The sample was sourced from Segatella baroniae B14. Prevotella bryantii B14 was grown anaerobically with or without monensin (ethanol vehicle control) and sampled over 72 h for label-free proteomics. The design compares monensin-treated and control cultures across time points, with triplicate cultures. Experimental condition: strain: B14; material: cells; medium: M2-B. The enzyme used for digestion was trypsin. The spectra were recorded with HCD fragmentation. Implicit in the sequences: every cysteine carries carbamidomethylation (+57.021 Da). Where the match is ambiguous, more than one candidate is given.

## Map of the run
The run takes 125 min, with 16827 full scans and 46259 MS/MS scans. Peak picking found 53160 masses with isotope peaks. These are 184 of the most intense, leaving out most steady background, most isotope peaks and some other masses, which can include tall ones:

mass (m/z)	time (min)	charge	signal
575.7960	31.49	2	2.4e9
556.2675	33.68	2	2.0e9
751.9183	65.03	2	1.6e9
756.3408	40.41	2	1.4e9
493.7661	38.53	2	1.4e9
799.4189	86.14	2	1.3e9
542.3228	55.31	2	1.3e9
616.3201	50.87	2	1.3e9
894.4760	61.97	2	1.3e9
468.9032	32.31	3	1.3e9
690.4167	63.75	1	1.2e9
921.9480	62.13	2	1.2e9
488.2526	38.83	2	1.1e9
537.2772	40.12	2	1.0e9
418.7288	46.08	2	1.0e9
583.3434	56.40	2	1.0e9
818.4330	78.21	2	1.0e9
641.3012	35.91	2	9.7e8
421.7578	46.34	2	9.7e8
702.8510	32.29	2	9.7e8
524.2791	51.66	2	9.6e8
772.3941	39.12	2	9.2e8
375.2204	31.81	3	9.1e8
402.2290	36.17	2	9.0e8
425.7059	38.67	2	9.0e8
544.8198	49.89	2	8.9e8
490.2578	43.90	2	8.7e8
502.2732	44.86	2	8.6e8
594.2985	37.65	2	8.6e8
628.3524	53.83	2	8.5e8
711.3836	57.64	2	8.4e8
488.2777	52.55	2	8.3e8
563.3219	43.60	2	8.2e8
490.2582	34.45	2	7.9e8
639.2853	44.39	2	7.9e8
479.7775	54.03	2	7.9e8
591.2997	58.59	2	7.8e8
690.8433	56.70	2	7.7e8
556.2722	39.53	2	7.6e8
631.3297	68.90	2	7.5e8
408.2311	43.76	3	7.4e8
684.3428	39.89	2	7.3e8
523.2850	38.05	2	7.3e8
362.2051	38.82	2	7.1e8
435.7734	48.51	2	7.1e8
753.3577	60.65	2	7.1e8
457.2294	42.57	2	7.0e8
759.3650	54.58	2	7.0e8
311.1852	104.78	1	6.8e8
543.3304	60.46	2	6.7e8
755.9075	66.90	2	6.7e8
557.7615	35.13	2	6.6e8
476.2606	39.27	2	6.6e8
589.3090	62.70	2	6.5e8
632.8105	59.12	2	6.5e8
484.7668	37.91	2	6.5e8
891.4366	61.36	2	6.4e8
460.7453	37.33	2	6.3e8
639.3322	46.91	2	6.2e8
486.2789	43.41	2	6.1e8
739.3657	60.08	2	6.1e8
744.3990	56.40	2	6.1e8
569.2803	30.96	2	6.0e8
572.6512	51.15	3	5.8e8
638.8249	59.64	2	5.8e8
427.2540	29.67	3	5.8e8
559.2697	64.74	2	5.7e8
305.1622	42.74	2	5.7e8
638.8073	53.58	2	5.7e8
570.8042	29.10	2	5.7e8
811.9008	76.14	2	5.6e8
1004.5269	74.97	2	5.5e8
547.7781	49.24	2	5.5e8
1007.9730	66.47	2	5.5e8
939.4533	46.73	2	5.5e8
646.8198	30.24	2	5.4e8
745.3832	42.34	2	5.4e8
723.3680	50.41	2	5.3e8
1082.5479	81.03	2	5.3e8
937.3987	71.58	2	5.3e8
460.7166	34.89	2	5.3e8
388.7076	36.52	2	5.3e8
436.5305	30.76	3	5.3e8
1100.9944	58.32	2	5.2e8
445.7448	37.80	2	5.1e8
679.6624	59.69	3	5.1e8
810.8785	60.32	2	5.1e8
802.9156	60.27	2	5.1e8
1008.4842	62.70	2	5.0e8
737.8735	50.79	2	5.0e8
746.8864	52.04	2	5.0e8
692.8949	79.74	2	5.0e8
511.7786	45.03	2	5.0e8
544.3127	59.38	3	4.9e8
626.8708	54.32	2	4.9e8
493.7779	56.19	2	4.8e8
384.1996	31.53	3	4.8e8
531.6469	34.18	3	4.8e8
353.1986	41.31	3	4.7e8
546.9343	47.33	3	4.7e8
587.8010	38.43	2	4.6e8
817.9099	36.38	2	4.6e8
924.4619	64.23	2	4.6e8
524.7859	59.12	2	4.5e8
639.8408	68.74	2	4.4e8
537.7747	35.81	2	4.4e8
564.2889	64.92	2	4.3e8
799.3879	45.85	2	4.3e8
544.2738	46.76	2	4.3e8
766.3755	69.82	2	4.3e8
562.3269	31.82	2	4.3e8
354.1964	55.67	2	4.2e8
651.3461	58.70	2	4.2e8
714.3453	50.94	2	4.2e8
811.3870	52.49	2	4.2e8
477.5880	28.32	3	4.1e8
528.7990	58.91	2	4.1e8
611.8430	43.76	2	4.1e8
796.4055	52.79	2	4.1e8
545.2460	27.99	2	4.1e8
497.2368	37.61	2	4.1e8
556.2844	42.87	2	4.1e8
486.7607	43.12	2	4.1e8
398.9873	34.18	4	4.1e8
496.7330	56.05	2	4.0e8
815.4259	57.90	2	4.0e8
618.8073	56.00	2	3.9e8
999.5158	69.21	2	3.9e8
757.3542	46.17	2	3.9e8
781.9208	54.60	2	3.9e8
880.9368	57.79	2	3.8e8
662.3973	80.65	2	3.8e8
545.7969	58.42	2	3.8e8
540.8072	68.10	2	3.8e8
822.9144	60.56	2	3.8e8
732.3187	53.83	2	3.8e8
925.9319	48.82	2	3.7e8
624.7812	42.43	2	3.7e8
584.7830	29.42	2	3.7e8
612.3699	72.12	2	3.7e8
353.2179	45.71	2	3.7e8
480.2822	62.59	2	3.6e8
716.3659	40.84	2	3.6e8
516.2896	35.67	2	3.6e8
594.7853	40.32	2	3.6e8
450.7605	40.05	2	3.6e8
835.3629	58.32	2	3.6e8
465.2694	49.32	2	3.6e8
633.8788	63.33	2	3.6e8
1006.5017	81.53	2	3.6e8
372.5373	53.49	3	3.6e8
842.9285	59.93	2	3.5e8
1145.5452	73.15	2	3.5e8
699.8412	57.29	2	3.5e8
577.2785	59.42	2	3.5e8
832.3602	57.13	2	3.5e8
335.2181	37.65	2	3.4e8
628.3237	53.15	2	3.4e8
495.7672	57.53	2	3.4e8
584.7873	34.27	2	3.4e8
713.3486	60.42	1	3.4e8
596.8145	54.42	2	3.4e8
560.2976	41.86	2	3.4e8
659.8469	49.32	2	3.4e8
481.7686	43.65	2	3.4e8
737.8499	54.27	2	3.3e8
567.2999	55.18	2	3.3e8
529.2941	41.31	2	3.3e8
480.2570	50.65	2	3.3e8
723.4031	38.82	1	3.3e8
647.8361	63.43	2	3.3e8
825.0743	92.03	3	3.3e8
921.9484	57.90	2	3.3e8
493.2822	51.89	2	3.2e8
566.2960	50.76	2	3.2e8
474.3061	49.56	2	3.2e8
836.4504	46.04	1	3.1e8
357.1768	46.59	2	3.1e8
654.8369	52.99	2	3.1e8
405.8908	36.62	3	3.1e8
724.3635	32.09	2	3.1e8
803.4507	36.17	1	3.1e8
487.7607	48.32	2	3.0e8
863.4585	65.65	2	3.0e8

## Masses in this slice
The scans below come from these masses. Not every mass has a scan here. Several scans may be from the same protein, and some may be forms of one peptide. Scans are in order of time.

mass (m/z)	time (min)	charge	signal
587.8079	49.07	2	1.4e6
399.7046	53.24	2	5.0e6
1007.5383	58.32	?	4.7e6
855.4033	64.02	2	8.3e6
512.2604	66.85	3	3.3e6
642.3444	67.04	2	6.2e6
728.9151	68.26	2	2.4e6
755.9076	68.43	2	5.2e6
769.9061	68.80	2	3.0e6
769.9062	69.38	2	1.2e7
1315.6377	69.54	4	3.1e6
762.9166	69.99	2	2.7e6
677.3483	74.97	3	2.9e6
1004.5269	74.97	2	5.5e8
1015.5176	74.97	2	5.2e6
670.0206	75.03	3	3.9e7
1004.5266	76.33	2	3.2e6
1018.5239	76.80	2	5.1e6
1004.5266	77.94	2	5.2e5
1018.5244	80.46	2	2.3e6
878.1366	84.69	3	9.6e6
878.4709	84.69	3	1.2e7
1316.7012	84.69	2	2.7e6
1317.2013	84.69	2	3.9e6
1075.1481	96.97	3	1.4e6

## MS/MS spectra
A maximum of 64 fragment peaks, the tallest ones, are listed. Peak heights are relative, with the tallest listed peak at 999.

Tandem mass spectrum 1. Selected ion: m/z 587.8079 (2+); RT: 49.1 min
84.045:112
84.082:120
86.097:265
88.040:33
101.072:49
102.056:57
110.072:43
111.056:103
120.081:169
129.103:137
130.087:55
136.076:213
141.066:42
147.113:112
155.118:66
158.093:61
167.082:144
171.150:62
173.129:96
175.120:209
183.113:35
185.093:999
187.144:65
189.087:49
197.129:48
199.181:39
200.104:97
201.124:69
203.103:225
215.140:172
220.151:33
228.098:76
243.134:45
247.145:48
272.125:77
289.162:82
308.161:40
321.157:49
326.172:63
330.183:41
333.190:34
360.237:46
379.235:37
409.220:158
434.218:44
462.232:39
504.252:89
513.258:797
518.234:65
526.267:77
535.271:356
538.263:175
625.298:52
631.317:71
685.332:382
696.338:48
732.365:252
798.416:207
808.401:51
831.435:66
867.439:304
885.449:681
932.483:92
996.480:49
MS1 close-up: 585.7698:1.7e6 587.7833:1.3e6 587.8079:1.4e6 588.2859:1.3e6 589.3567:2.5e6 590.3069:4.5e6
Labelled peaks: y1 +R = 175.120, y2 +N = 289.162, y4 +ND = 518.234, y5 +L = 631.317, y6 +T = 732.365, y7 +V = 831.435, y8 +T = 932.483, b2 +EL = 243.134, y1-NH3 = 158.093, b3-H2O = 326.172, a1 = 102.056, a2 = 215.140, imm E-H2O = 84.045, imm L/I = 86.097, imm D = 88.040
Peptide: ELTVTLNDNR
Match probability: 95%
Source protein: Probable periplasmic serine endoprotease DegP-like (htrA, D8DWJ3, Segatella baroniae)

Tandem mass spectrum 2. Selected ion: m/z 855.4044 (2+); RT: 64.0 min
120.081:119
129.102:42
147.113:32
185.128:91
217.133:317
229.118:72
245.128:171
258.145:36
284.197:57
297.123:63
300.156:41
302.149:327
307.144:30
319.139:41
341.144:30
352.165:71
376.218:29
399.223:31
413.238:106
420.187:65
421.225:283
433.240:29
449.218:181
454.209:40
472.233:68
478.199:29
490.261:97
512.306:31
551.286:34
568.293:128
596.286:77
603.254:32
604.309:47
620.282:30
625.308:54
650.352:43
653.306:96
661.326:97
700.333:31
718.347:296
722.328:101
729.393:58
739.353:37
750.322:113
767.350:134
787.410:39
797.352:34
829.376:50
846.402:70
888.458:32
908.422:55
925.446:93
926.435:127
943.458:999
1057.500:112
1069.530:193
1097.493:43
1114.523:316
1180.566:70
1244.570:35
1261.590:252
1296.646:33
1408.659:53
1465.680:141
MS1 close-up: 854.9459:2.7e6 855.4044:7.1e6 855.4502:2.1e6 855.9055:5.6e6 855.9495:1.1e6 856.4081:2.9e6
Labelled peaks: y1 +K = 147.113, y3 +TQ = 376.218, y4 +G = 433.240, y5 +G = 490.261, y6 +N = 604.309, y7 +G = 661.326, y8 +G = 718.347, y9 +Q = 846.402, y10 +P = 943.458, y10++ = 472.233, y11 +N = 1057.500, y12 +G = 1114.523, y13 +F = 1261.590, y14 +F = 1408.659, y15 +G = 1465.680, b2 +PF = 245.128, b3 +G = 302.149, b4 +F = 449.218, b5 +F = 596.286, b6 +G = 653.306, b7 +N = 767.350, y1-H2O = 129.102, y2-NH3 = 258.145, y8-H2O = 700.333, y9-NH3 = 829.376, y10-H2O = 925.446, y10-NH3 = 926.435, y12-NH3 = 1097.493, y13-NH3 = 1244.570, b7-NH3 = 750.322, a2 = 217.133, a4 = 421.225, a5 = 568.293, a6 = 625.308, a7 = 739.353, internal FGN = 319.139, internal FGF = 352.165, imm F = 120.081
Peptide: PFGFFGNPQGGNGGTQK
Match probability: 99%
Source protein: Probable periplasmic serine endoprotease DegP-like (htrA, D8DWJ3, Segatella baroniae)

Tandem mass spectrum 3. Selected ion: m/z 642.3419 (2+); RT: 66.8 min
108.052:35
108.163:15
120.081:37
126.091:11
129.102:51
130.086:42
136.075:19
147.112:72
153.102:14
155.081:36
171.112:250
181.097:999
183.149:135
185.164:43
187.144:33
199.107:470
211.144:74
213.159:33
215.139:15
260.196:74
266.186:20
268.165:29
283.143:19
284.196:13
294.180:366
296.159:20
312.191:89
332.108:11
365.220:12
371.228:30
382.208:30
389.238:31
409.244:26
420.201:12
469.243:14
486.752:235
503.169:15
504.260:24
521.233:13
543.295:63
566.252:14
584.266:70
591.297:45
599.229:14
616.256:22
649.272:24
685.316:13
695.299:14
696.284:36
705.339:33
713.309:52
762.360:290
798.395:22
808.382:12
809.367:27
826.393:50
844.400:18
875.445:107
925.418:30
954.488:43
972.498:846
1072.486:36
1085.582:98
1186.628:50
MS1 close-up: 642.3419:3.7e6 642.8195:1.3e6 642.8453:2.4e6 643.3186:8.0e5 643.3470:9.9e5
Labelled peaks: y1 +K = 147.112, y2 +L = 260.196, y3 +E = 389.238, y4 +D = 504.260, y5 +S = 591.297, y6 +N = 705.339, y7 +G = 762.360, y8 +I = 875.445, y9 +P = 972.498, y9++ = 486.752, y10 +L = 1085.582, y10++ = 543.295, y11 +T = 1186.628, b2 +PT = 199.107, b3 +L = 312.191, b4 +P = 409.244, y1-H2O = 129.102, y1-NH3 = 130.086, y3-H2O = 371.228, y9-H2O = 954.488, b2-H2O = 181.097, b3-H2O = 294.180, a2 = 171.112, a3 = 284.196, internal LP-CO = 183.149, internal TL-CO = 187.144, internal LP = 211.144, internal TL = 215.139, internal PIG = 268.165, internal SDE = 332.108, internal PIGN = 382.208, internal PIGNS = 469.243, internal PIGNSD = 584.266
Peptide: PTLPIGNSDELK
Match probability: 99%
Source protein: Probable periplasmic serine endoprotease DegP-like (htrA, D8DWJ3, Segatella baroniae)

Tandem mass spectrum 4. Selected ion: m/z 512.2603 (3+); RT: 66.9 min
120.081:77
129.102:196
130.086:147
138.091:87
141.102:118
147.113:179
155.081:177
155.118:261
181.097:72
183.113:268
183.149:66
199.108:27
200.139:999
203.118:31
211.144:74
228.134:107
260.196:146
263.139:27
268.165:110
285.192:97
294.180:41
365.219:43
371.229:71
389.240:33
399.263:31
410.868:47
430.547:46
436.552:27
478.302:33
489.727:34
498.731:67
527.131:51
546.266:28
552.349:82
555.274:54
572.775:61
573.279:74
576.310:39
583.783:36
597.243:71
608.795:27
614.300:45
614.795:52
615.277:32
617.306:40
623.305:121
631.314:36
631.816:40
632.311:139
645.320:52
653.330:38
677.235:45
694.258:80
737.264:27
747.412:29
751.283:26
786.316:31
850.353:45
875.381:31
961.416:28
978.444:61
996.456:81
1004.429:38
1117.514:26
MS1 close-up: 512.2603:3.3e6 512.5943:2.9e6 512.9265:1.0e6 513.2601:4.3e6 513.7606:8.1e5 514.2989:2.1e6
Relative to scan 3, the neutral mass is about 251.09 Da heavier. Recurring here: that scan's y1, y2 and y3.
Labelled peaks: y1 +K = 147.113, y2 +L = 260.196, y3 +E = 389.240, y7 = 786.316, y9 +PI = 996.456, y9++ = 498.731, y10++ +L = 555.274, y12+++ +PT = 436.552, b2 +NL = 228.134, y1-H2O = 129.102, y1-NH3 = 130.086, y3-H2O = 371.229, y5-H2O = 597.243, y9-H2O = 978.444, y9-H2O++ = 489.727, y10-H2O++ = 546.266, y12-H2O++ = 645.320, a2 = 200.139, internal PIG = 268.165
Peptide: NLPTLPIGNSDELK with an aluminium ion in place of three protons (+23.958 Da); the site is not settled
Match probability: 90%
Source protein: Probable periplasmic serine endoprotease DegP-like (htrA, D8DWJ3, Segatella baroniae)

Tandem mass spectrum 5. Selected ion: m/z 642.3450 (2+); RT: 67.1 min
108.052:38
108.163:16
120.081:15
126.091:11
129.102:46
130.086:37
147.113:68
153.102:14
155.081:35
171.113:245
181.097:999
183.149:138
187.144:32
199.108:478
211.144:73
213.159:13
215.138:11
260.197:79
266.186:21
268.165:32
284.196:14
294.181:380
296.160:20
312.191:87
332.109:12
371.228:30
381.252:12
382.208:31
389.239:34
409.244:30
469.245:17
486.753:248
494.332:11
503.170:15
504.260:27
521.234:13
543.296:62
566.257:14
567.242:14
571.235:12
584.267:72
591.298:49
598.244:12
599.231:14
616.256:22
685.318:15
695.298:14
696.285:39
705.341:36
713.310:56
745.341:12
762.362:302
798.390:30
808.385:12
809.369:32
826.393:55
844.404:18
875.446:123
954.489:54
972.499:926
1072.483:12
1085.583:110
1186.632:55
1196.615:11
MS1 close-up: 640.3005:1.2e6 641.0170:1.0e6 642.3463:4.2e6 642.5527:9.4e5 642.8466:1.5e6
The same precursor as scan 3 and at about the same time. Shared peaks include that scan's y6, y7, y8, y9, y9++, y10, y10++ and y11.
Labelled peaks: y1 +K = 147.113, y2 +L = 260.197, y3 +E = 389.239, y5 +SD = 591.298, y6 +N = 705.341, y7 +G = 762.362, y8 +I = 875.446, y9 +P = 972.499, y9++ = 486.753, y10 +L = 1085.583, y10++ = 543.296, y11 +T = 1186.632, b2 +PT = 199.108, b3 +L = 312.191, b4 +P = 409.244, y1-H2O = 129.102, y1-NH3 = 130.086, y3-H2O = 371.228, y7-NH3 = 745.341, y9-H2O = 954.489, b2-H2O = 181.097, b3-H2O = 294.181, a2 = 171.113, a3 = 284.196, a4 = 381.252, internal LP-CO = 183.149, internal TL-CO = 187.144, internal LP = 211.144, internal TL = 215.138, internal PIG = 268.165, internal SDE = 332.109, internal PIGN = 382.208, internal PIGNSD = 584.267
Peptide: PTLPIGNSDELK
Match probability: 99%
Source protein: Probable periplasmic serine endoprotease DegP-like (htrA, D8DWJ3, Segatella baroniae)

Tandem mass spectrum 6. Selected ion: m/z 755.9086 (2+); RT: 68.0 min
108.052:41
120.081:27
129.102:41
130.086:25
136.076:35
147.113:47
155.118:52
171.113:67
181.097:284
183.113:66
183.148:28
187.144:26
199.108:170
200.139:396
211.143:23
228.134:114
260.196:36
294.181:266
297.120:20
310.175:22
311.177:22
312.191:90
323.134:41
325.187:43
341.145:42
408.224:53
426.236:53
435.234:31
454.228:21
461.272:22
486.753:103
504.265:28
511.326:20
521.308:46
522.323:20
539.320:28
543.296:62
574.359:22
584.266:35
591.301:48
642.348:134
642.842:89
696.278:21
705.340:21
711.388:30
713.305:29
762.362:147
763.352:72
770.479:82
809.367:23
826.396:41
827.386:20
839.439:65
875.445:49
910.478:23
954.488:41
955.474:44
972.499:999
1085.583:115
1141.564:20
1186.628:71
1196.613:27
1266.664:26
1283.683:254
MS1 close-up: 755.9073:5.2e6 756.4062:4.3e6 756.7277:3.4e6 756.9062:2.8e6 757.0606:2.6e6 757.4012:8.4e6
Against scan 4, this peptide measures about 23.96 Da lighter. The peaks in common include scan 4's b2, y1 and y2. Shifted by that mass, divided by the ion's charge: scan 4's y7 to 762.362, y9 to 972.499, y9++ to 486.753, y10++ to 543.296.
Labelled peaks: y1 +K = 147.113, y2 +L = 260.196, y4 +DE = 504.265, y5 +S = 591.301, y6 +N = 705.340, y7 +G = 762.362, y8 +I = 875.445, y9 +P = 972.499, y9++ = 486.753, y10 +L = 1085.583, y10++ = 543.296, y11 +T = 1186.628, y12 +P = 1283.683, y12++ = 642.348, b2 +NL = 228.134, b3 +P = 325.187, b4 +T = 426.236, b5 +L = 539.320, y1-H2O = 129.102, y1-NH3 = 130.086, y9-H2O = 954.488, y9-NH3 = 955.474, y12-NH3 = 1266.664, b4-H2O = 408.224, b5-H2O = 521.308, a2 = 200.139, a5 = 511.326, internal IG = 171.113, internal PT-H2O = 181.097, internal LP-CO = 183.148, internal PT = 199.108, internal LP = 211.143, internal LPT-H2O = 294.181, internal LPT = 312.191, internal PIGNSD = 584.266
Peptide: NLPTLPIGNSDELK
Match probability: 99%
Source protein: Probable periplasmic serine endoprotease DegP-like (htrA, D8DWJ3, Segatella baroniae)

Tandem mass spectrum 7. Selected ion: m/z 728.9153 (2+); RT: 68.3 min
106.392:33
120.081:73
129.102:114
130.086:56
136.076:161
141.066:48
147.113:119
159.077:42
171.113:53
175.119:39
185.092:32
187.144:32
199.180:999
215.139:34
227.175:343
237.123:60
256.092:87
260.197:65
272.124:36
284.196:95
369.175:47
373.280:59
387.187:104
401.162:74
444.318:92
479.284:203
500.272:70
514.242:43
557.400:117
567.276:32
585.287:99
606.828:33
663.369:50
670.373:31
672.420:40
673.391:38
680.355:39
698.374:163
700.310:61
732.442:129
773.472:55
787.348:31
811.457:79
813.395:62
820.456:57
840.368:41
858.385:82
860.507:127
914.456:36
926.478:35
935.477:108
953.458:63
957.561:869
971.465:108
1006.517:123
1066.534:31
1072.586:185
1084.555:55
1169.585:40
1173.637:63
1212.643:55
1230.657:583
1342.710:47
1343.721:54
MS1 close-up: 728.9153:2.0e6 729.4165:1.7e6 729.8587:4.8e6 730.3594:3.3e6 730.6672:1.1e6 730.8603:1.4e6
Labelled peaks: y1 +K = 147.113, y2 +I = 260.197, y3 +L = 373.280, y4 +A = 444.318, y5 +L = 557.400, y7 +TD = 773.472, y8 +S = 860.507, y9 +P = 957.561, y9++ = 479.284, y10 +D = 1072.586, y11 +T = 1173.637, y12 +G = 1230.657, b2 +II = 227.175, b3 +G = 284.196, b5 +TD = 500.272, b11 = 1084.555, y1-H2O = 129.102, y1-NH3 = 130.086, y12-H2O = 1212.643, y12-H2O++ = 606.828, y13-H2O++ = 663.369, b11-H2O = 1066.534, a2 = 199.180, internal GT-H2O = 141.066, internal GT = 159.077, internal IG = 171.113, internal PS = 185.092, internal IGTD = 387.187, internal PSTDLA = 585.287
Peptide: IIGTDPSTDLALIK
Match probability: 99%
Source protein: Probable periplasmic serine endoprotease DegP-like (htrA, D8DWJ3, Segatella baroniae)

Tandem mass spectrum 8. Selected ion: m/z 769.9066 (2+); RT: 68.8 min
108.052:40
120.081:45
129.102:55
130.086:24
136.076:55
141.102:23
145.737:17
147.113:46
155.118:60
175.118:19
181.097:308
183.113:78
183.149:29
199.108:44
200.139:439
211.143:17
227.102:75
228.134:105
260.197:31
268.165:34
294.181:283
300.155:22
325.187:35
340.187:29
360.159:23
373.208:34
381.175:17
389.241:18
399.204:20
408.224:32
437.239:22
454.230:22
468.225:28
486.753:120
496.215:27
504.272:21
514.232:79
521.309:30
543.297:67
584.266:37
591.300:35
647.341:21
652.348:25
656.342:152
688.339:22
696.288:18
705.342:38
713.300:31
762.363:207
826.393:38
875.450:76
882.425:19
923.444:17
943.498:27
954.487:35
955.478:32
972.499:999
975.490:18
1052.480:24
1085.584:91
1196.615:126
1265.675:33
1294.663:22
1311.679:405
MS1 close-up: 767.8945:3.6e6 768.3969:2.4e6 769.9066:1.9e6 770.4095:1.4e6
Compared with scan 6, this peptide measures about 28.00 Da heavier. The peaks in common include scan 6's y5, y6, y7, y8, y9, y9++, y10 and y10++. Shifted by that mass, divided by the ion's charge: scan 6's b4 to 454.230, y12 to 1311.679, y12++ to 656.342.
Labelled peaks: y1 +K = 147.113, y2 +L = 260.197, y3 +E = 389.241, y4 +D = 504.272, y5 +S = 591.300, y6 +N = 705.342, y7 +G = 762.363, y8 +I = 875.450, y9 +P = 972.499, y9++ = 486.753, y10 +L = 1085.584, y10++ = 543.297, y12 +PT[Formyl] = 1311.679, y12++ = 656.342, b2 +NL = 228.134, b3 +P = 325.187, b4 +T[Formyl] = 454.230, y1-H2O = 129.102, y1-NH3 = 130.086, y9-H2O = 954.487, y9-NH3 = 955.478, y11-H2O = 1196.615, y12-NH3 = 1294.663, b6-NH3 = 647.341, a2 = 200.139, internal LP-CO = 183.149, internal PT[Formyl]-CO = 199.108, internal LP = 211.143, internal PT[Formyl] = 227.102, internal PIG = 268.165, internal LPT[Formyl] = 340.187, internal PT[Formyl]LP = 437.239, internal PIGNSD = 584.266
Peptide: NLPT[Formyl]LPIGNSDELK
Match probability: 90%
Source protein: Probable periplasmic serine endoprotease DegP-like (htrA, D8DWJ3, Segatella baroniae)

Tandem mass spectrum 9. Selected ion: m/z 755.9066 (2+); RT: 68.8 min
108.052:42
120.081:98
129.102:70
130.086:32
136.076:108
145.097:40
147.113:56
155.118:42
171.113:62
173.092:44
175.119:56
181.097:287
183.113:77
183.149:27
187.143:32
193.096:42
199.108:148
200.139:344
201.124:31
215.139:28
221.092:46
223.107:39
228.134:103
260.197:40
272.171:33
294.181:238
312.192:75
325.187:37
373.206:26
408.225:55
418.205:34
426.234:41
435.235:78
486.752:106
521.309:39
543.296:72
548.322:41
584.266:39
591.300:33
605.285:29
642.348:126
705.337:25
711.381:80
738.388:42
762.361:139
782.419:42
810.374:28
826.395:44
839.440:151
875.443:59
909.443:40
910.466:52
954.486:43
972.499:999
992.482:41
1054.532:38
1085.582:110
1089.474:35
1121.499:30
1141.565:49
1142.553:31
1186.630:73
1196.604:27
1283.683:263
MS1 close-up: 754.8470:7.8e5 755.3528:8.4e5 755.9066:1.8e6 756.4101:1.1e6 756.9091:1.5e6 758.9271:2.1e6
The same precursor as scan 6. Recurring here: scan 6's y8, y9, y9++, y10, y10++, y11, y12 and y12++.
Labelled peaks: y1 +K = 147.113, y2 +L = 260.197, y5 +SDE = 591.300, y6 +N = 705.337, y7 +G = 762.361, y8 +I = 875.443, y9 +P = 972.499, y9++ = 486.752, y10 +L = 1085.582, y10++ = 543.296, y11 +T = 1186.630, y12 +P = 1283.683, y12++ = 642.348, b2 +NL = 228.134, b3 +P = 325.187, b4 +T = 426.234, y1-H2O = 129.102, y1-NH3 = 130.086, y9-H2O = 954.486, b4-H2O = 408.225, b5-H2O = 521.309, a2 = 200.139, internal IG = 171.113, internal PT-H2O = 181.097, internal TL-CO = 187.143, internal PT = 199.108, internal TL = 215.139, internal LPT-H2O = 294.181, internal LPT = 312.192, internal PIGNSD = 584.266
Peptide: NLPTLPIGNSDELK
Match probability: 99%
Source protein: Probable periplasmic serine endoprotease DegP-like (htrA, D8DWJ3, Segatella baroniae)

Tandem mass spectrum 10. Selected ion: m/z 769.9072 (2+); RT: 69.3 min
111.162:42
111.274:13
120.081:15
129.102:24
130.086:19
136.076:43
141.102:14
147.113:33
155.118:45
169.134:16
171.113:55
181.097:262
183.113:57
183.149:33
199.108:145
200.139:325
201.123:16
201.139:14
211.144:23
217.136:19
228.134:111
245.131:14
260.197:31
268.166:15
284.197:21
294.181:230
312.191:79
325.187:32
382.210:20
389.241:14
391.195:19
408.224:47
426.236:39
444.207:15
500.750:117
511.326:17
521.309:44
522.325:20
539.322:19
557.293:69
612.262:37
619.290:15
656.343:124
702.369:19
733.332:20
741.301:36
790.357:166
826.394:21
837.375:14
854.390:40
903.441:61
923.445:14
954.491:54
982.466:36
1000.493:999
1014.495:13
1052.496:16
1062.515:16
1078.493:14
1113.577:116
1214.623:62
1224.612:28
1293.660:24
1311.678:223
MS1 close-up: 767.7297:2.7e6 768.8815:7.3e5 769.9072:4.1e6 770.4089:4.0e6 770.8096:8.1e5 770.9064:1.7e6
The same precursor as scan 8. A modification may sit on another residue here, which would move the fragments between the two sites. Shared peaks include that scan's b2, b3, y1, y2, y3, y12 and y12++.
Labelled peaks: y1 +K = 147.113, y2 +L = 260.197, y3 +E = 389.241, y5 +S[Formyl]D = 619.290, y6 +N = 733.332, y7 +G = 790.357, y8 +I = 903.441, y9 +P = 1000.493, y9++ = 500.750, y10 +L = 1113.577, y10++ = 557.293, y11 +T = 1214.623, y12 +P = 1311.678, y12++ = 656.343, b2 +NL = 228.134, b3 +P = 325.187, b4 +T = 426.236, b5 +L = 539.322, y1-H2O = 129.102, y1-NH3 = 130.086, y12-H2O = 1293.660, b4-H2O = 408.224, b5-H2O = 521.309, a2 = 200.139, a5 = 511.326, internal IG = 171.113, internal PT-H2O = 181.097, internal LP-CO = 183.149, internal PT = 199.108, internal LP = 211.144, internal PIG = 268.166, internal LPT-H2O = 294.181, internal LPT = 312.191, internal PIGN = 382.210, internal PTLPI = 522.325, internal PIGNS[Formyl]D = 612.262
Peptide: NLPTLPIGNS[Formyl]DELK
Match probability: 85%
Source protein: Probable periplasmic serine endoprotease DegP-like (htrA, D8DWJ3, Segatella baroniae)

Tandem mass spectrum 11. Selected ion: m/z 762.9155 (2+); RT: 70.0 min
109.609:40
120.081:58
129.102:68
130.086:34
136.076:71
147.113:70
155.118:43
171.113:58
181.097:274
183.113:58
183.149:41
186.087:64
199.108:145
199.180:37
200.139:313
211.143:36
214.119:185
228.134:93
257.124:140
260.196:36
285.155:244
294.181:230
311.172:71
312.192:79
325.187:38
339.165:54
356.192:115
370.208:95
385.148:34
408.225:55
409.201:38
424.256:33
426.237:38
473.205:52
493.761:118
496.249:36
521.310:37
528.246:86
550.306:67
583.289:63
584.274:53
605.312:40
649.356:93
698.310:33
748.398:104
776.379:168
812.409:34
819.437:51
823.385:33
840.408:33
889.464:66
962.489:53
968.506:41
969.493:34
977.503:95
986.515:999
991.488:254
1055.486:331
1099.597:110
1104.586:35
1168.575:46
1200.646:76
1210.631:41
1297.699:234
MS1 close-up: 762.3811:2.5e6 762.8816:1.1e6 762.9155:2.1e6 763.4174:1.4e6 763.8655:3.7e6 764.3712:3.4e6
Compared with scan 6, this peptide measures about 14.01 Da heavier. Shared peaks include scan 6's b2, b3, b4, y1 and y2. Shifted by that mass, divided by the ion's charge: scan 6's y5 to 605.312, y7 to 776.379, y8 to 889.464, y9 to 986.515, y9++ to 493.761.
Labelled peaks: y1 +K = 147.113, y2 +L = 260.196, y5 +SDE[Methyl] = 605.312, y7 +GN = 776.379, y8 +I = 889.464, y9 +P = 986.515, y9++ = 493.761, y10 +L = 1099.597, y10++ = 550.306, y11 +T = 1200.646, y12 +P = 1297.699, y12++ = 649.356, b2 +NL = 228.134, b3 +P = 325.187, b4 +T = 426.237, y1-H2O = 129.102, y1-NH3 = 130.086, y9-H2O = 968.506, y9-NH3 = 969.493, b4-H2O = 408.225, b5-H2O = 521.310, a2 = 200.139, internal IG = 171.113, internal PT-H2O = 181.097, internal LP-CO = 183.149, internal PT = 199.108, internal LP = 211.143, internal IGN = 285.155, internal LPT-H2O = 294.181, internal LPT = 312.192
Peptide: NLPTLPIGNSDE[Methyl]LK
Match probability: 75%
Not ruled out: NLPTLPIGNSD[Methyl]ELK (15%)
Source protein: Probable periplasmic serine endoprotease DegP-like (htrA, D8DWJ3, Segatella baroniae)

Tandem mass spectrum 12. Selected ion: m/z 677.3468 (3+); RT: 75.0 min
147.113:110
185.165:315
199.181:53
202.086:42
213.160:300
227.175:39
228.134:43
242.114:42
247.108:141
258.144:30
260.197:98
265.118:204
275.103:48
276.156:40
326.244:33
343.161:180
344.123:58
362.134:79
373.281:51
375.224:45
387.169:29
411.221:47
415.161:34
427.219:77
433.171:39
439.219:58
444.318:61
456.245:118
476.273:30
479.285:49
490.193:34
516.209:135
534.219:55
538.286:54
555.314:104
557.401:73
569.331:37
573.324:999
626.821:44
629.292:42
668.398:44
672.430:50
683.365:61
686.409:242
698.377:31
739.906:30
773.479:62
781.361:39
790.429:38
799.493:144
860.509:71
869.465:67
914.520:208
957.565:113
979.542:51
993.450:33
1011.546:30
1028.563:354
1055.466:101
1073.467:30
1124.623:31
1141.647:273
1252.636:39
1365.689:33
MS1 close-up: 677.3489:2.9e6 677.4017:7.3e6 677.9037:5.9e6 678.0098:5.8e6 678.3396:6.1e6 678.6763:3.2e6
Against scan 7, this peptide measures about 573.20 Da heavier. The peaks in common include scan 7's y2, y3, y4, y5, y7, y8, y9 and y9++. Moved by the same mass: that scan's b5 to 1073.467 (b10 here).
Labelled peaks: y1 +K = 147.113, y2 +I = 260.197, y3 +L = 373.281, y4 +A = 444.318, y5 +L = 557.401, y6 +D = 672.430, y7 +T = 773.479, y8 +S = 860.509, y9 +P = 957.565, y9++ = 479.285, y12 +GTD[Cation:Na] = 1252.636, y12++ = 626.821, y13++ +I = 683.365, y14++ +I = 739.906, y15++ +T = 790.429, y17++ +SA = 869.465, b10 = 1073.467, b2-H2O = 275.103, b3-H2O = 362.134, b4-H2O = 433.171, b5-H2O = 534.219, b10-H2O = 1055.466, a2 = 265.118
Peptide: EYSATIIGTDPSTDLALIK and a sodium ion in place of a proton (+21.982 Da), position not fixed by the fragments
Match probability: 90%
Source protein: Probable periplasmic serine endoprotease DegP-like (htrA, D8DWJ3, Segatella baroniae)

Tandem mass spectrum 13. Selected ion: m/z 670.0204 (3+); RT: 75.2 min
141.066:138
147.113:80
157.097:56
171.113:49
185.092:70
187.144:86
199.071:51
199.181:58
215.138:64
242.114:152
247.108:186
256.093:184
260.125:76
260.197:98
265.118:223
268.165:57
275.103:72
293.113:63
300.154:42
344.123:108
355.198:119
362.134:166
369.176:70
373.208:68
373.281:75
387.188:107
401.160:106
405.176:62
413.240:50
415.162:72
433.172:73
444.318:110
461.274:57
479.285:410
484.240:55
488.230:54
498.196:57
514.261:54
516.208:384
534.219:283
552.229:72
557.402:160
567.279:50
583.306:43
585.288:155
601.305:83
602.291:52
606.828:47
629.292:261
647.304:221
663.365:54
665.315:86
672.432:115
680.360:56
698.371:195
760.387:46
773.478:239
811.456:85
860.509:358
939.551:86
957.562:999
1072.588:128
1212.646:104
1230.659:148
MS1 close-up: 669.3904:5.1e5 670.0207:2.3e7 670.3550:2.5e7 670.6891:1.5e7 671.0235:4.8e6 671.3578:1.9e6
Relative to scan 12, this peptide measures about 21.98 Da lighter. Shared peaks include scan 12's y3, y4, y5, y6, y7, y8, y9 and y9++. Moved by the same mass: that scan's y12 to 1230.659.
Labelled peaks: y1 +K = 147.113, y2 +I = 260.197, y3 +L = 373.281, y3++ = 187.144, y4 +A = 444.318, y5 +L = 557.402, y6 +D = 672.432, y7 +T = 773.478, y8 +S = 860.509, y9 +P = 957.562, y9++ = 479.285, y10 +D = 1072.588, y12 +GT = 1230.659, b2 +EY = 293.113, b5 +SAT = 552.229, b6 +I = 665.315, y9-H2O = 939.551, y12-H2O = 1212.646, y12-H2O++ = 606.828, y13-H2O++ = 663.365, b2-H2O = 275.103, b3-H2O = 362.134, b4-H2O = 433.172, b5-H2O = 534.219, b6-H2O = 647.304, b7-H2O = 760.387, a2 = 265.118, internal PS-CO = 157.097, internal IG = 171.113, internal PS = 185.092, internal TI = 215.138, internal SAT-H2O = 242.114, internal SAT = 260.125, internal DLA = 300.154, internal SATI = 373.208, internal IGTD = 387.188, internal DLAL = 413.240, internal PSTDLA = 585.288
Peptide: EYSATIIGTDPSTDLALIK
Match probability: 99%
Source protein: Probable periplasmic serine endoprotease DegP-like (htrA, D8DWJ3, Segatella baroniae)

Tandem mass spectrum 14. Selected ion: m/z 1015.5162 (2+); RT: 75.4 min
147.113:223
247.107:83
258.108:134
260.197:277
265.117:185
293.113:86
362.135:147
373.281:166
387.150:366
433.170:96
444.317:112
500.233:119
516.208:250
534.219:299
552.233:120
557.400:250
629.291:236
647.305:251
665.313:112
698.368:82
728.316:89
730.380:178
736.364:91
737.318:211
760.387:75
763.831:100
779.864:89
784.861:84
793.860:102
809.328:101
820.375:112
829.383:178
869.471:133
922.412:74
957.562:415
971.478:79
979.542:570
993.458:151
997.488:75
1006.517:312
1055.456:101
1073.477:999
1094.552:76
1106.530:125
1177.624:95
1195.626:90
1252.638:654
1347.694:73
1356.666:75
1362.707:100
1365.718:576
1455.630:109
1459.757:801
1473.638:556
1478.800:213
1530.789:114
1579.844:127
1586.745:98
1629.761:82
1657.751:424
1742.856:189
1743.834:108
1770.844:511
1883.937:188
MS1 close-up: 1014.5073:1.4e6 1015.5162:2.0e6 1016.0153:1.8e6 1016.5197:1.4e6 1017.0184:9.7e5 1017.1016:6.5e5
The same neutral mass as scan 12, at another charge and at about the same time. The peaks in common include that scan's y1, y2, y3, y4, y5, y9, y12 and y17++.
Labelled peaks: y1 +K = 147.113, y2 +I = 260.197, y3 +L = 373.281, y4 +A = 444.317, y5 +L = 557.400, y9 = 957.562, y10 +D[Cation:Na] = 1094.552, y11 +T = 1195.626, y12 +G = 1252.638, y13 +I = 1365.718, y14 +I = 1478.800, y15 +T = 1579.844, y17++ +SA = 869.471, b2 +EY = 293.113, b5 +SAT = 552.233, b6 +I = 665.313, b10 = 1073.477, b14 = 1473.638, b15 +L = 1586.745, b16 +A = 1657.751, b17 +L = 1770.844, b18 +I = 1883.937, y11-H2O = 1177.624, y13-H2O = 1347.694, b3-H2O = 362.135, b4-H2O = 433.170, b5-H2O = 534.219, b6-H2O = 647.305, b7-H2O = 760.387, b10-H2O = 1055.456, b14-H2O = 1455.630, a2 = 265.117, a16 = 1629.761, a17 = 1742.856, precursor-H2O++ = 1006.517
Peptide: EYSATIIGTDPSTDLALIK with a sodium ion in place of a proton (+21.982 Da); the site is not settled
Match probability: 90%
Source protein: Probable periplasmic serine endoprotease DegP-like (htrA, D8DWJ3, Segatella baroniae)

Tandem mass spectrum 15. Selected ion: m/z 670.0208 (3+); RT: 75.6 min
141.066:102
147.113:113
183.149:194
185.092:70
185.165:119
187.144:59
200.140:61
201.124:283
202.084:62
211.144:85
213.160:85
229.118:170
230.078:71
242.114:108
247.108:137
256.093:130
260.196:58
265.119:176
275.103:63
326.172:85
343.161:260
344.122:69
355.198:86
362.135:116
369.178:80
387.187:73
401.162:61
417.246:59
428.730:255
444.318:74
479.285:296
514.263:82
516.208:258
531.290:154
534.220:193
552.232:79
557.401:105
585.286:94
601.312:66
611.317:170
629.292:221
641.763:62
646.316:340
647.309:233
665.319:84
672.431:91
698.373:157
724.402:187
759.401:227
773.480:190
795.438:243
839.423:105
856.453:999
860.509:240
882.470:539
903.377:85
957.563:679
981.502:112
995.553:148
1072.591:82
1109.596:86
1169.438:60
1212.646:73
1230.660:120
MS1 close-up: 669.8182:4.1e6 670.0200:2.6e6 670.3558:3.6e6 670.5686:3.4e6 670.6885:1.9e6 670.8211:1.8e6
Same precursor as scan 13 and at about the same time. Recurring here: that scan's y5, y6, y7, y8, y9, y9++, y10 and y12.
Labelled peaks: y1 +K = 147.113, y2 +I = 260.196, y3++ +L = 187.144, y4 +A = 444.318, y5 +L = 557.401, y6 +D = 672.431, y7 +T = 773.480, y8 +S = 860.509, y9 +P = 957.563, y9++ = 479.285, y10 +D = 1072.591, y12 +GT = 1230.660, b5 = 552.232, b6 +I = 665.319, y12-H2O = 1212.646, b2-H2O = 275.103, b3-H2O = 362.135, b5-H2O = 534.220, b6-H2O = 647.309, a2 = 265.119, internal IGTD = 387.187, internal PSTDLA = 585.286
Peptide: EYSATIIGTDPSTDLALIK
Match probability: 99%
Source protein: Probable periplasmic serine endoprotease DegP-like (htrA, D8DWJ3, Segatella baroniae)

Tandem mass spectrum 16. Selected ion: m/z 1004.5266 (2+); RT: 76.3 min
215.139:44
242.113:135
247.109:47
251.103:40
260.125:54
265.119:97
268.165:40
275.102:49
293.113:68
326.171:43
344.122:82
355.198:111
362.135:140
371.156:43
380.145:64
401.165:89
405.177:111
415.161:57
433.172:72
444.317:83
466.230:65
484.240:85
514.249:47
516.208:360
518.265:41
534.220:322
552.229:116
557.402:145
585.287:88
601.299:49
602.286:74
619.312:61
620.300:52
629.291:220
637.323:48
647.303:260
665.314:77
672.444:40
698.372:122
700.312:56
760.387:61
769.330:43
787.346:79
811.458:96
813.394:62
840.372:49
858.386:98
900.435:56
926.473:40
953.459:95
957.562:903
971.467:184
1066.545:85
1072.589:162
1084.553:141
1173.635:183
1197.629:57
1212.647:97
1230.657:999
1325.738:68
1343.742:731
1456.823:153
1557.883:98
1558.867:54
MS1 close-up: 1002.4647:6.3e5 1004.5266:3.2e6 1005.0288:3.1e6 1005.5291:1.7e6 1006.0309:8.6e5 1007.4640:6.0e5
Same neutral mass as scan 13, in a different charge state. The peaks in common include scan 13's b2, b5, b6, y4, y5, y9, y10 and y12.
Labelled peaks: y4 = 444.317, y5 +L = 557.402, y9 = 957.562, y10 +D = 1072.589, y11 +T = 1173.635, y12 +G = 1230.657, y13 +I = 1343.742, y14 +I = 1456.823, y15 +T = 1557.883, b2 +EY = 293.113, b3 +S = 380.145, b5 +AT = 552.229, b6 +I = 665.314, y12-H2O = 1212.647, y13-H2O = 1325.738, b2-H2O = 275.102, b3-H2O = 362.135, b4-H2O = 433.172, b5-H2O = 534.220, b6-H2O = 647.303, b7-H2O = 760.387, a2 = 265.119, a6 = 637.323, internal TI = 215.139, internal SAT-H2O = 242.113, internal YS = 251.103, internal SAT = 260.125, internal GTDP = 371.156, internal TDPS = 401.165, internal PSTDL = 514.249, internal PSTDLA = 585.287
Peptide: EYSATIIGTDPSTDLALIK
Match probability: 99%
Source protein: Probable periplasmic serine endoprotease DegP-like (htrA, D8DWJ3, Segatella baroniae)

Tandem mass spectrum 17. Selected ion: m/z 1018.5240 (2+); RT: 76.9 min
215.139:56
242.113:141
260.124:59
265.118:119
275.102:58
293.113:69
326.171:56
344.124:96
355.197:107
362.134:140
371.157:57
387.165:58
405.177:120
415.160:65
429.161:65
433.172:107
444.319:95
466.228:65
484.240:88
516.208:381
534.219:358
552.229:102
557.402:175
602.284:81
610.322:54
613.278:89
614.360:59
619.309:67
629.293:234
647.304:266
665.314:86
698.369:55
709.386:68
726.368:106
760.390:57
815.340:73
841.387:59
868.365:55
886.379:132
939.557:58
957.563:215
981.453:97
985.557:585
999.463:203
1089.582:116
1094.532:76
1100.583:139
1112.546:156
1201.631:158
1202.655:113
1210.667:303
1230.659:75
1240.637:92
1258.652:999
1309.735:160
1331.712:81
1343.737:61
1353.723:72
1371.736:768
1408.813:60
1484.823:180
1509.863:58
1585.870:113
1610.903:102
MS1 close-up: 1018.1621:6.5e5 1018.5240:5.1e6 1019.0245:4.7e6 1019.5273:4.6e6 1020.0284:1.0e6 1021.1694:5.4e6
Relative to scan 15, the neutral mass is about 27.99 Da heavier. Recurring here: scan 15's b5, b6, y4 and y5. Shifted by that mass: scan 15's y9 to 985.557, y10 to 1100.583, y12 to 1258.652.
Labelled peaks: y4 = 444.319, y5 +L = 557.402, y9 = 985.557, y10 +D = 1100.583, y11 +T = 1201.631, y12 +G = 1258.652, y13 +I = 1371.736, y14 +I = 1484.823, y15 +T = 1585.870, b2 +EY = 293.113, b5 +SAT = 552.229, b6 +I = 665.314, y12-H2O = 1240.637, y13-H2O = 1353.723, b2-H2O = 275.102, b3-H2O = 362.134, b4-H2O = 433.172, b5-H2O = 534.219, b6-H2O = 647.304, b7-H2O = 760.390, a2 = 265.118, internal TI = 215.139, internal SAT-H2O = 242.113, internal SAT = 260.124, internal GTDP = 371.157, internal TDPS[Formyl] = 429.161, internal PS[Formyl]TDLA = 613.278
Peptide: EYSATIIGTDPS[Formyl]TDLALIK
Match probability: 60%
Not ruled out: EYSATIIGTDPST[Formyl]DLALIK (25%)
Source protein: Probable periplasmic serine endoprotease DegP-like (htrA, D8DWJ3, Segatella baroniae)

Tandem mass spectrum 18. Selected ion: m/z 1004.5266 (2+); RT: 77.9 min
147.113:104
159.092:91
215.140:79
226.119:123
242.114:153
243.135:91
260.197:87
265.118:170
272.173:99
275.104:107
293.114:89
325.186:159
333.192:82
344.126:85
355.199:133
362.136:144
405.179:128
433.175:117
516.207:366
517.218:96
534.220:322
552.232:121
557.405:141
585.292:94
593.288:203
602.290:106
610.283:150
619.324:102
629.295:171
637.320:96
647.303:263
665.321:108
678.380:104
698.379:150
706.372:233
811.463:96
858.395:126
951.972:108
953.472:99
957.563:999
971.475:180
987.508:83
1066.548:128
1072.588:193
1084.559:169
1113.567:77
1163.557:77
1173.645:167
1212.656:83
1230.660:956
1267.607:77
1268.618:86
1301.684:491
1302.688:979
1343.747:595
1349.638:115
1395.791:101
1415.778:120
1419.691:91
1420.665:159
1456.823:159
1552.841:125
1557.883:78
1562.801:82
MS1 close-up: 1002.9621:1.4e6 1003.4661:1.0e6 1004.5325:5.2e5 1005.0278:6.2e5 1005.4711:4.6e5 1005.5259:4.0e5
The same precursor as scan 16, but 2 min later. The peaks in common include scan 16's y5, y9, y10, y11, y12, y13, y14 and y15.
Labelled peaks: y1 +K = 147.113, y2 +I = 260.197, y5 +LAL = 557.405, y9 = 957.563, y10 +D = 1072.588, y11 +T = 1173.645, y12 +G = 1230.660, y13 +I = 1343.747, y14 +I = 1456.823, y15 +T = 1557.883, b2 +EY = 293.114, b5 +SAT = 552.232, b6 +I = 665.321, y12-H2O = 1212.656, b2-H2O = 275.104, b3-H2O = 362.136, b4-H2O = 433.175, b5-H2O = 534.220, b6-H2O = 647.303, a2 = 265.118, a6 = 637.320, internal TI = 215.140, internal PSTDLA = 585.292
Peptide: EYSATIIGTDPSTDLALIK
Match probability: 99%
Source protein: Probable periplasmic serine endoprotease DegP-like (htrA, D8DWJ3, Segatella baroniae)

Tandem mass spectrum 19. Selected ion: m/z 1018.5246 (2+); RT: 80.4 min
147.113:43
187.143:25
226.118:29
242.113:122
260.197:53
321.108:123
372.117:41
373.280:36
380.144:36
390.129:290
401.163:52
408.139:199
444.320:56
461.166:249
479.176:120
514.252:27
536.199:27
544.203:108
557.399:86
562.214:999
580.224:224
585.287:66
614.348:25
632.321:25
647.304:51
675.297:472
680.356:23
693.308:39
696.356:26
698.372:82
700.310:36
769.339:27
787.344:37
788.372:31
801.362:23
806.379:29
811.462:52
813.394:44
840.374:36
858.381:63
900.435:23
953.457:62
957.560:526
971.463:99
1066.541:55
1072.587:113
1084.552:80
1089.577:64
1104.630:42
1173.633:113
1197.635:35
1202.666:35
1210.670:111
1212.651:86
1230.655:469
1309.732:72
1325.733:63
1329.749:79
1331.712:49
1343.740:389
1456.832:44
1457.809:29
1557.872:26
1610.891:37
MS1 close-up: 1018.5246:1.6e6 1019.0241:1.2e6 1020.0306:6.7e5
Against scan 15, the neutral mass is about 27.99 Da heavier. Recurring here: that scan's y1, y2, y4, y5, y9, y10 and y12. Shifted by that mass: that scan's b5 to 580.224, b6 to 693.308.
Labelled peaks: y1 +K = 147.113, y2 +I = 260.197, y3 +L = 373.280, y4 +A = 444.320, y5 +L = 557.399, y9 = 957.560, y10 +D = 1072.587, y11 +T = 1173.633, y12 +G = 1230.655, y13 +I = 1343.740, y14 +I = 1456.832, y15 +T = 1557.872, b2 +[Formyl]-EY = 321.108, b3 +S = 408.139, b4 +A = 479.176, b5 +T = 580.224, b6 +I = 693.308, y12-H2O = 1212.651, y13-H2O = 1325.733, y16-H2O = 1610.891, b3-H2O = 390.129, b4-H2O = 461.166, b5-H2O = 562.214, b6-H2O = 675.297, a3 = 380.144, internal TDPS = 401.163, internal PSTDL = 514.252, internal PSTDLA = 585.287
Peptide: [Formyl]-EYSATIIGTDPSTDLALIK
Match probability: 90%
Source protein: Probable periplasmic serine endoprotease DegP-like (htrA, D8DWJ3, Segatella baroniae)

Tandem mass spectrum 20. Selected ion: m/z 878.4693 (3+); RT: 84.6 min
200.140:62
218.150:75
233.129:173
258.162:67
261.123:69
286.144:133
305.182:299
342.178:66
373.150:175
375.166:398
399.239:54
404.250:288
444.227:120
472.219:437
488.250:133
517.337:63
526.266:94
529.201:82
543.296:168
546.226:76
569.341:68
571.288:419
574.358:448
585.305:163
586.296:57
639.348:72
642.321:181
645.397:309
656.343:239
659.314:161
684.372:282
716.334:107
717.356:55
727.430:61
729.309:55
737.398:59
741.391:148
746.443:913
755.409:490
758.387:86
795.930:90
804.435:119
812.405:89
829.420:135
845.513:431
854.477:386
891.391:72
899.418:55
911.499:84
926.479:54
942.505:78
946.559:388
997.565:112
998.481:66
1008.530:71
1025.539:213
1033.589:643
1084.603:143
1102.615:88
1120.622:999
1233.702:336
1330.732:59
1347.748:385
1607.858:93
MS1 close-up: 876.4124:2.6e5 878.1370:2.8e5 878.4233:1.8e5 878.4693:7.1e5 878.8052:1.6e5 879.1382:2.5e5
Labelled peaks: y2 +AK = 218.150, y3 +S = 305.182, y4 +V = 404.250, y5 +I = 517.337, y6 +G = 574.358, y7 +A = 645.397, y8 +T = 746.443, y9 +V = 845.513, y10 +T = 946.559, y11 +S = 1033.589, y12 +S = 1120.622, y13 +L = 1233.702, y14 +N = 1347.748, y16 +PY = 1607.858, y16++ = 804.435, b4 = 472.219, b5 +V = 571.288, b6 +I = 684.372, b7 +A = 755.409, b8 +V = 854.477, b9 +G = 911.499, b10 +N = 1025.539, y2-H2O = 200.140, y12-H2O = 1102.615, y14-NH3 = 1330.732, y16-NH3++ = 795.930, b7-H2O = 737.398, a4 = 444.227, a5 = 543.296, internal PY-CO = 233.129, internal PY = 261.123, internal AVGN = 342.178, internal GEW = 373.150, internal NPY = 375.166, internal WVI = 399.239, internal PYNL = 488.250
Peptide: VGEWVIAVGNPYNLSSTVTAGIVSAK via the M+1 peak
Match probability: 99%
Source protein: Probable periplasmic serine endoprotease DegP-like (htrA, D8DWJ3, Segatella baroniae)

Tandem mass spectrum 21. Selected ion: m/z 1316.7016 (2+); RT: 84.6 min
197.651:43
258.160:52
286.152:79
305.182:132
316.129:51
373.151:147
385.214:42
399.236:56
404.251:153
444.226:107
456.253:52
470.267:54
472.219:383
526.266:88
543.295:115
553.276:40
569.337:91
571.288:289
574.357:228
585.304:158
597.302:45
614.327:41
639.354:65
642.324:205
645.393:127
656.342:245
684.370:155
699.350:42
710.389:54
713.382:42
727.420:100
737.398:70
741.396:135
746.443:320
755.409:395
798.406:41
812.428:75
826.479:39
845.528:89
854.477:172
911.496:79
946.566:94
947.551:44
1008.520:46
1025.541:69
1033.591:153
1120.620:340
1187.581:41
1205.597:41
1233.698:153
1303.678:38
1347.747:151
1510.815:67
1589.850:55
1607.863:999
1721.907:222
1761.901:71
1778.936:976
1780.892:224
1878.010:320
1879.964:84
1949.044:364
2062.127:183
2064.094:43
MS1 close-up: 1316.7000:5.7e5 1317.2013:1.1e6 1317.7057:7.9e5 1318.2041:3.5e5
Labelled peaks: y3 +SAK = 305.182, y4 +V = 404.251, y6 +GI = 574.357, y7 +A = 645.393, y8 +T = 746.443, y11 +STV = 1033.591, y12 +S = 1120.620, y13 +L = 1233.698, y14 +N = 1347.747, y15 +Y = 1510.815, y16 +P = 1607.863, y17 +N = 1721.907, y18 +G = 1778.936, y19 +V = 1878.010, y20 +A = 1949.044, y21 +I = 2062.127, b4 = 472.219, b5 +V = 571.288, b6 +I = 684.370, b7 +A = 755.409, b8 +V = 854.477, b9 +G = 911.496, b10 +N = 1025.541, y16-H2O = 1589.850, y18-NH3 = 1761.901, b5-H2O = 553.276, b7-H2O = 737.398, b10-NH3 = 1008.520, a4 = 444.226, a5 = 543.295, a8 = 826.479, internal EW = 316.129, internal GEW = 373.151
Peptide: VGEWVIAVGNPYNLSSTVTAGIVSAK
Match probability: 99%
Source protein: Probable periplasmic serine endoprotease DegP-like (htrA, D8DWJ3, Segatella baroniae)

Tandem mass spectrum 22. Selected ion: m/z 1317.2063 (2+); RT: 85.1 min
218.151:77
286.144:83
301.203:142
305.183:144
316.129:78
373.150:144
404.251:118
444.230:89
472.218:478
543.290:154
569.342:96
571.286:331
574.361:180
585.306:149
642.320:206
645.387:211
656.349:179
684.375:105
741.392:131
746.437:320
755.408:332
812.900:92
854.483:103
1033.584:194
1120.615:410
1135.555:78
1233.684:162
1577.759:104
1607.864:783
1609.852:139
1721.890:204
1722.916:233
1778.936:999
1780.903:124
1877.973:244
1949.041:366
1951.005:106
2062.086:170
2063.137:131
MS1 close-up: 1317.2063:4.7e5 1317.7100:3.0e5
Labelled peaks: y2 +AK = 218.151, y3 +S = 305.183, y4 +V = 404.251, y6 +GI = 574.361, y7 +A = 645.387, y8 +T = 746.437, y11 +STV = 1033.584, y12 +S = 1120.615, y13 +L = 1233.684, y16 +PYN = 1607.864, y17 +N = 1721.890, y18 +G = 1778.936, y19 +V = 1877.973, y20 +A = 1949.041, y21 +I = 2062.086, b3 +VGE = 286.144, b4 +W = 472.218, b5 +V = 571.286, b6 +I = 684.375, b7 +A = 755.408, b8 +V = 854.483, a5 = 543.290, internal EW = 316.129, internal GEW = 373.150
Peptide: VGEWVIAVGNPYNLSSTVTAGIVSAK via the M+1 peak
Match probability: 99%
Source protein: Probable periplasmic serine endoprotease DegP-like (htrA, D8DWJ3, Segatella baroniae)

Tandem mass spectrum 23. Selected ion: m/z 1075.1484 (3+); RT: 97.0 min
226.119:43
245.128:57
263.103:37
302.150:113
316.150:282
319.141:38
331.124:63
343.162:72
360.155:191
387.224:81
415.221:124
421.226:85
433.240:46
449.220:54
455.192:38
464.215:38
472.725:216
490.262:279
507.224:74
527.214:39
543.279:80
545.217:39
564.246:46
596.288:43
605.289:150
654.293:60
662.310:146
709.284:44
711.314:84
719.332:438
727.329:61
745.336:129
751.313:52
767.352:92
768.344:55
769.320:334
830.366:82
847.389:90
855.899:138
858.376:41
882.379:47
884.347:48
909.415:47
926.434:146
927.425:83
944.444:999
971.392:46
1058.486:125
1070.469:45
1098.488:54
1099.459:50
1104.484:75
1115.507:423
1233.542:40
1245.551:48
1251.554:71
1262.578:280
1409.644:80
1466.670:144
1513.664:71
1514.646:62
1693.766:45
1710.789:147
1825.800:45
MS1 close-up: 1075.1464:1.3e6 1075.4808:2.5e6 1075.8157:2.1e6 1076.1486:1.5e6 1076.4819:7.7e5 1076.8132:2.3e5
Labelled peaks: y4 = 433.240, y5 +G = 490.262, y6 +N[Deamidated] = 605.289, y7 +G = 662.310, y8 +G = 719.332, y9 +Q = 847.389, y10 +P = 944.444, y10++ = 472.725, y11 +N = 1058.486, y12 +G = 1115.507, y13 +F = 1262.578, y14 +F = 1409.644, y15 +G = 1466.670, y17 +PF = 1710.789, y17++ = 855.899, y18 +D = 1825.800, b3 +TVD = 316.150, b4 +V = 415.221, b5 +Q = 543.279, b7 +SD = 745.336, b10 +PFD = 1104.484, b11 +F = 1251.554, y9-NH3 = 830.366, y10-H2O = 926.434, y10-NH3 = 927.425, y10-NH3++ = 464.215, y12-NH3 = 1098.488, y13-NH3 = 1245.551, y17-NH3 = 1693.766, b7-H2O = 727.329, b11-H2O = 1233.542, a4 = 387.224, internal PQ = 226.119, internal PF = 245.128, internal FD = 263.103, internal PFG = 302.150, internal FGN = 319.141, internal QSD = 331.124, internal DVQ = 343.162, internal DPF = 360.155, internal PFGF = 449.220, internal PQGGN[Deamidated] = 455.192, internal PFDF = 507.224, internal PFGFF = 596.288, internal PFDFF = 654.293, internal PFDFFD = 769.320
Peptide: TVDVQSDPFDFFDPFGFFGNPQGGN[Deamidated]GGTQK
Match probability: 99%
Source protein: Probable periplasmic serine endoprotease DegP-like (htrA, D8DWJ3, Segatella baroniae)

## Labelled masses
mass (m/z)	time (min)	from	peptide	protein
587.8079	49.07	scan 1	ELTVTLNDNR	htrA
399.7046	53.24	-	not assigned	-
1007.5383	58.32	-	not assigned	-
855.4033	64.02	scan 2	PFGFFGNPQGGNGGTQK	htrA
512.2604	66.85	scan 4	NLPTLPIGNSDELK plus an aluminium ion in place of three protons (+23.958 Da), site not determined	htrA
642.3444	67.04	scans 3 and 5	PTLPIGNSDELK	htrA
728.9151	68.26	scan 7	IIGTDPSTDLALIK	htrA
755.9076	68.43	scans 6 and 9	NLPTLPIGNSDELK	htrA
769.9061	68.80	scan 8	NLPT[Formyl]LPIGNSDELK	htrA
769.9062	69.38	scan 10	NLPTLPIGNS[Formyl]DELK	htrA
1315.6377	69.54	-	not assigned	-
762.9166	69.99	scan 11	NLPTLPIGNSDE[Methyl]LK (site uncertain)	htrA
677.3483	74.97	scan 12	EYSATIIGTDPSTDLALIK and a sodium ion in place of a proton (+21.982 Da), position not fixed by the fragments	htrA
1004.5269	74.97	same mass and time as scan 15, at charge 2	EYSATIIGTDPSTDLALIK	htrA
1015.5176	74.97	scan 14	EYSATIIGTDPSTDLALIK, carrying a sodium ion in place of a proton (+21.982 Da) at an undetermined site	htrA
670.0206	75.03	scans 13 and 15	EYSATIIGTDPSTDLALIK	htrA
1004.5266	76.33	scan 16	EYSATIIGTDPSTDLALIK	htrA
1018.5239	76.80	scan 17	EYSATIIGTDPS[Formyl]TDLALIK (site uncertain)	htrA
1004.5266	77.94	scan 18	EYSATIIGTDPSTDLALIK	htrA
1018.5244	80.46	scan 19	[Formyl]-EYSATIIGTDPSTDLALIK	htrA
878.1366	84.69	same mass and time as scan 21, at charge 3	VGEWVIAVGNPYNLSSTVTAGIVSAK	htrA
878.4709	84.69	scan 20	VGEWVIAVGNPYNLSSTVTAGIVSAK via the M+1 peak	htrA
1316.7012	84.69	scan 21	VGEWVIAVGNPYNLSSTVTAGIVSAK	htrA
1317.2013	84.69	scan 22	VGEWVIAVGNPYNLSSTVTAGIVSAK via the M+1 peak	htrA
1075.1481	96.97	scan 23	TVDVQSDPFDFFDPFGFFGNPQGGN[Deamidated]GGTQK	htrA

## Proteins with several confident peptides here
- Scans 1, 2, 3, 4, 5, 6, 7, 8, 9, 10, 11, 12, 13, 14, 15, 16, 17, 18, 19, 20, 21, 22 and 23: 8 peptides of Probable periplasmic serine endoprotease DegP-like (htrA, D8DWJ3, Segatella baroniae). These scans cover residues 68-97, 132-160 and 165-204 of its 492 residues.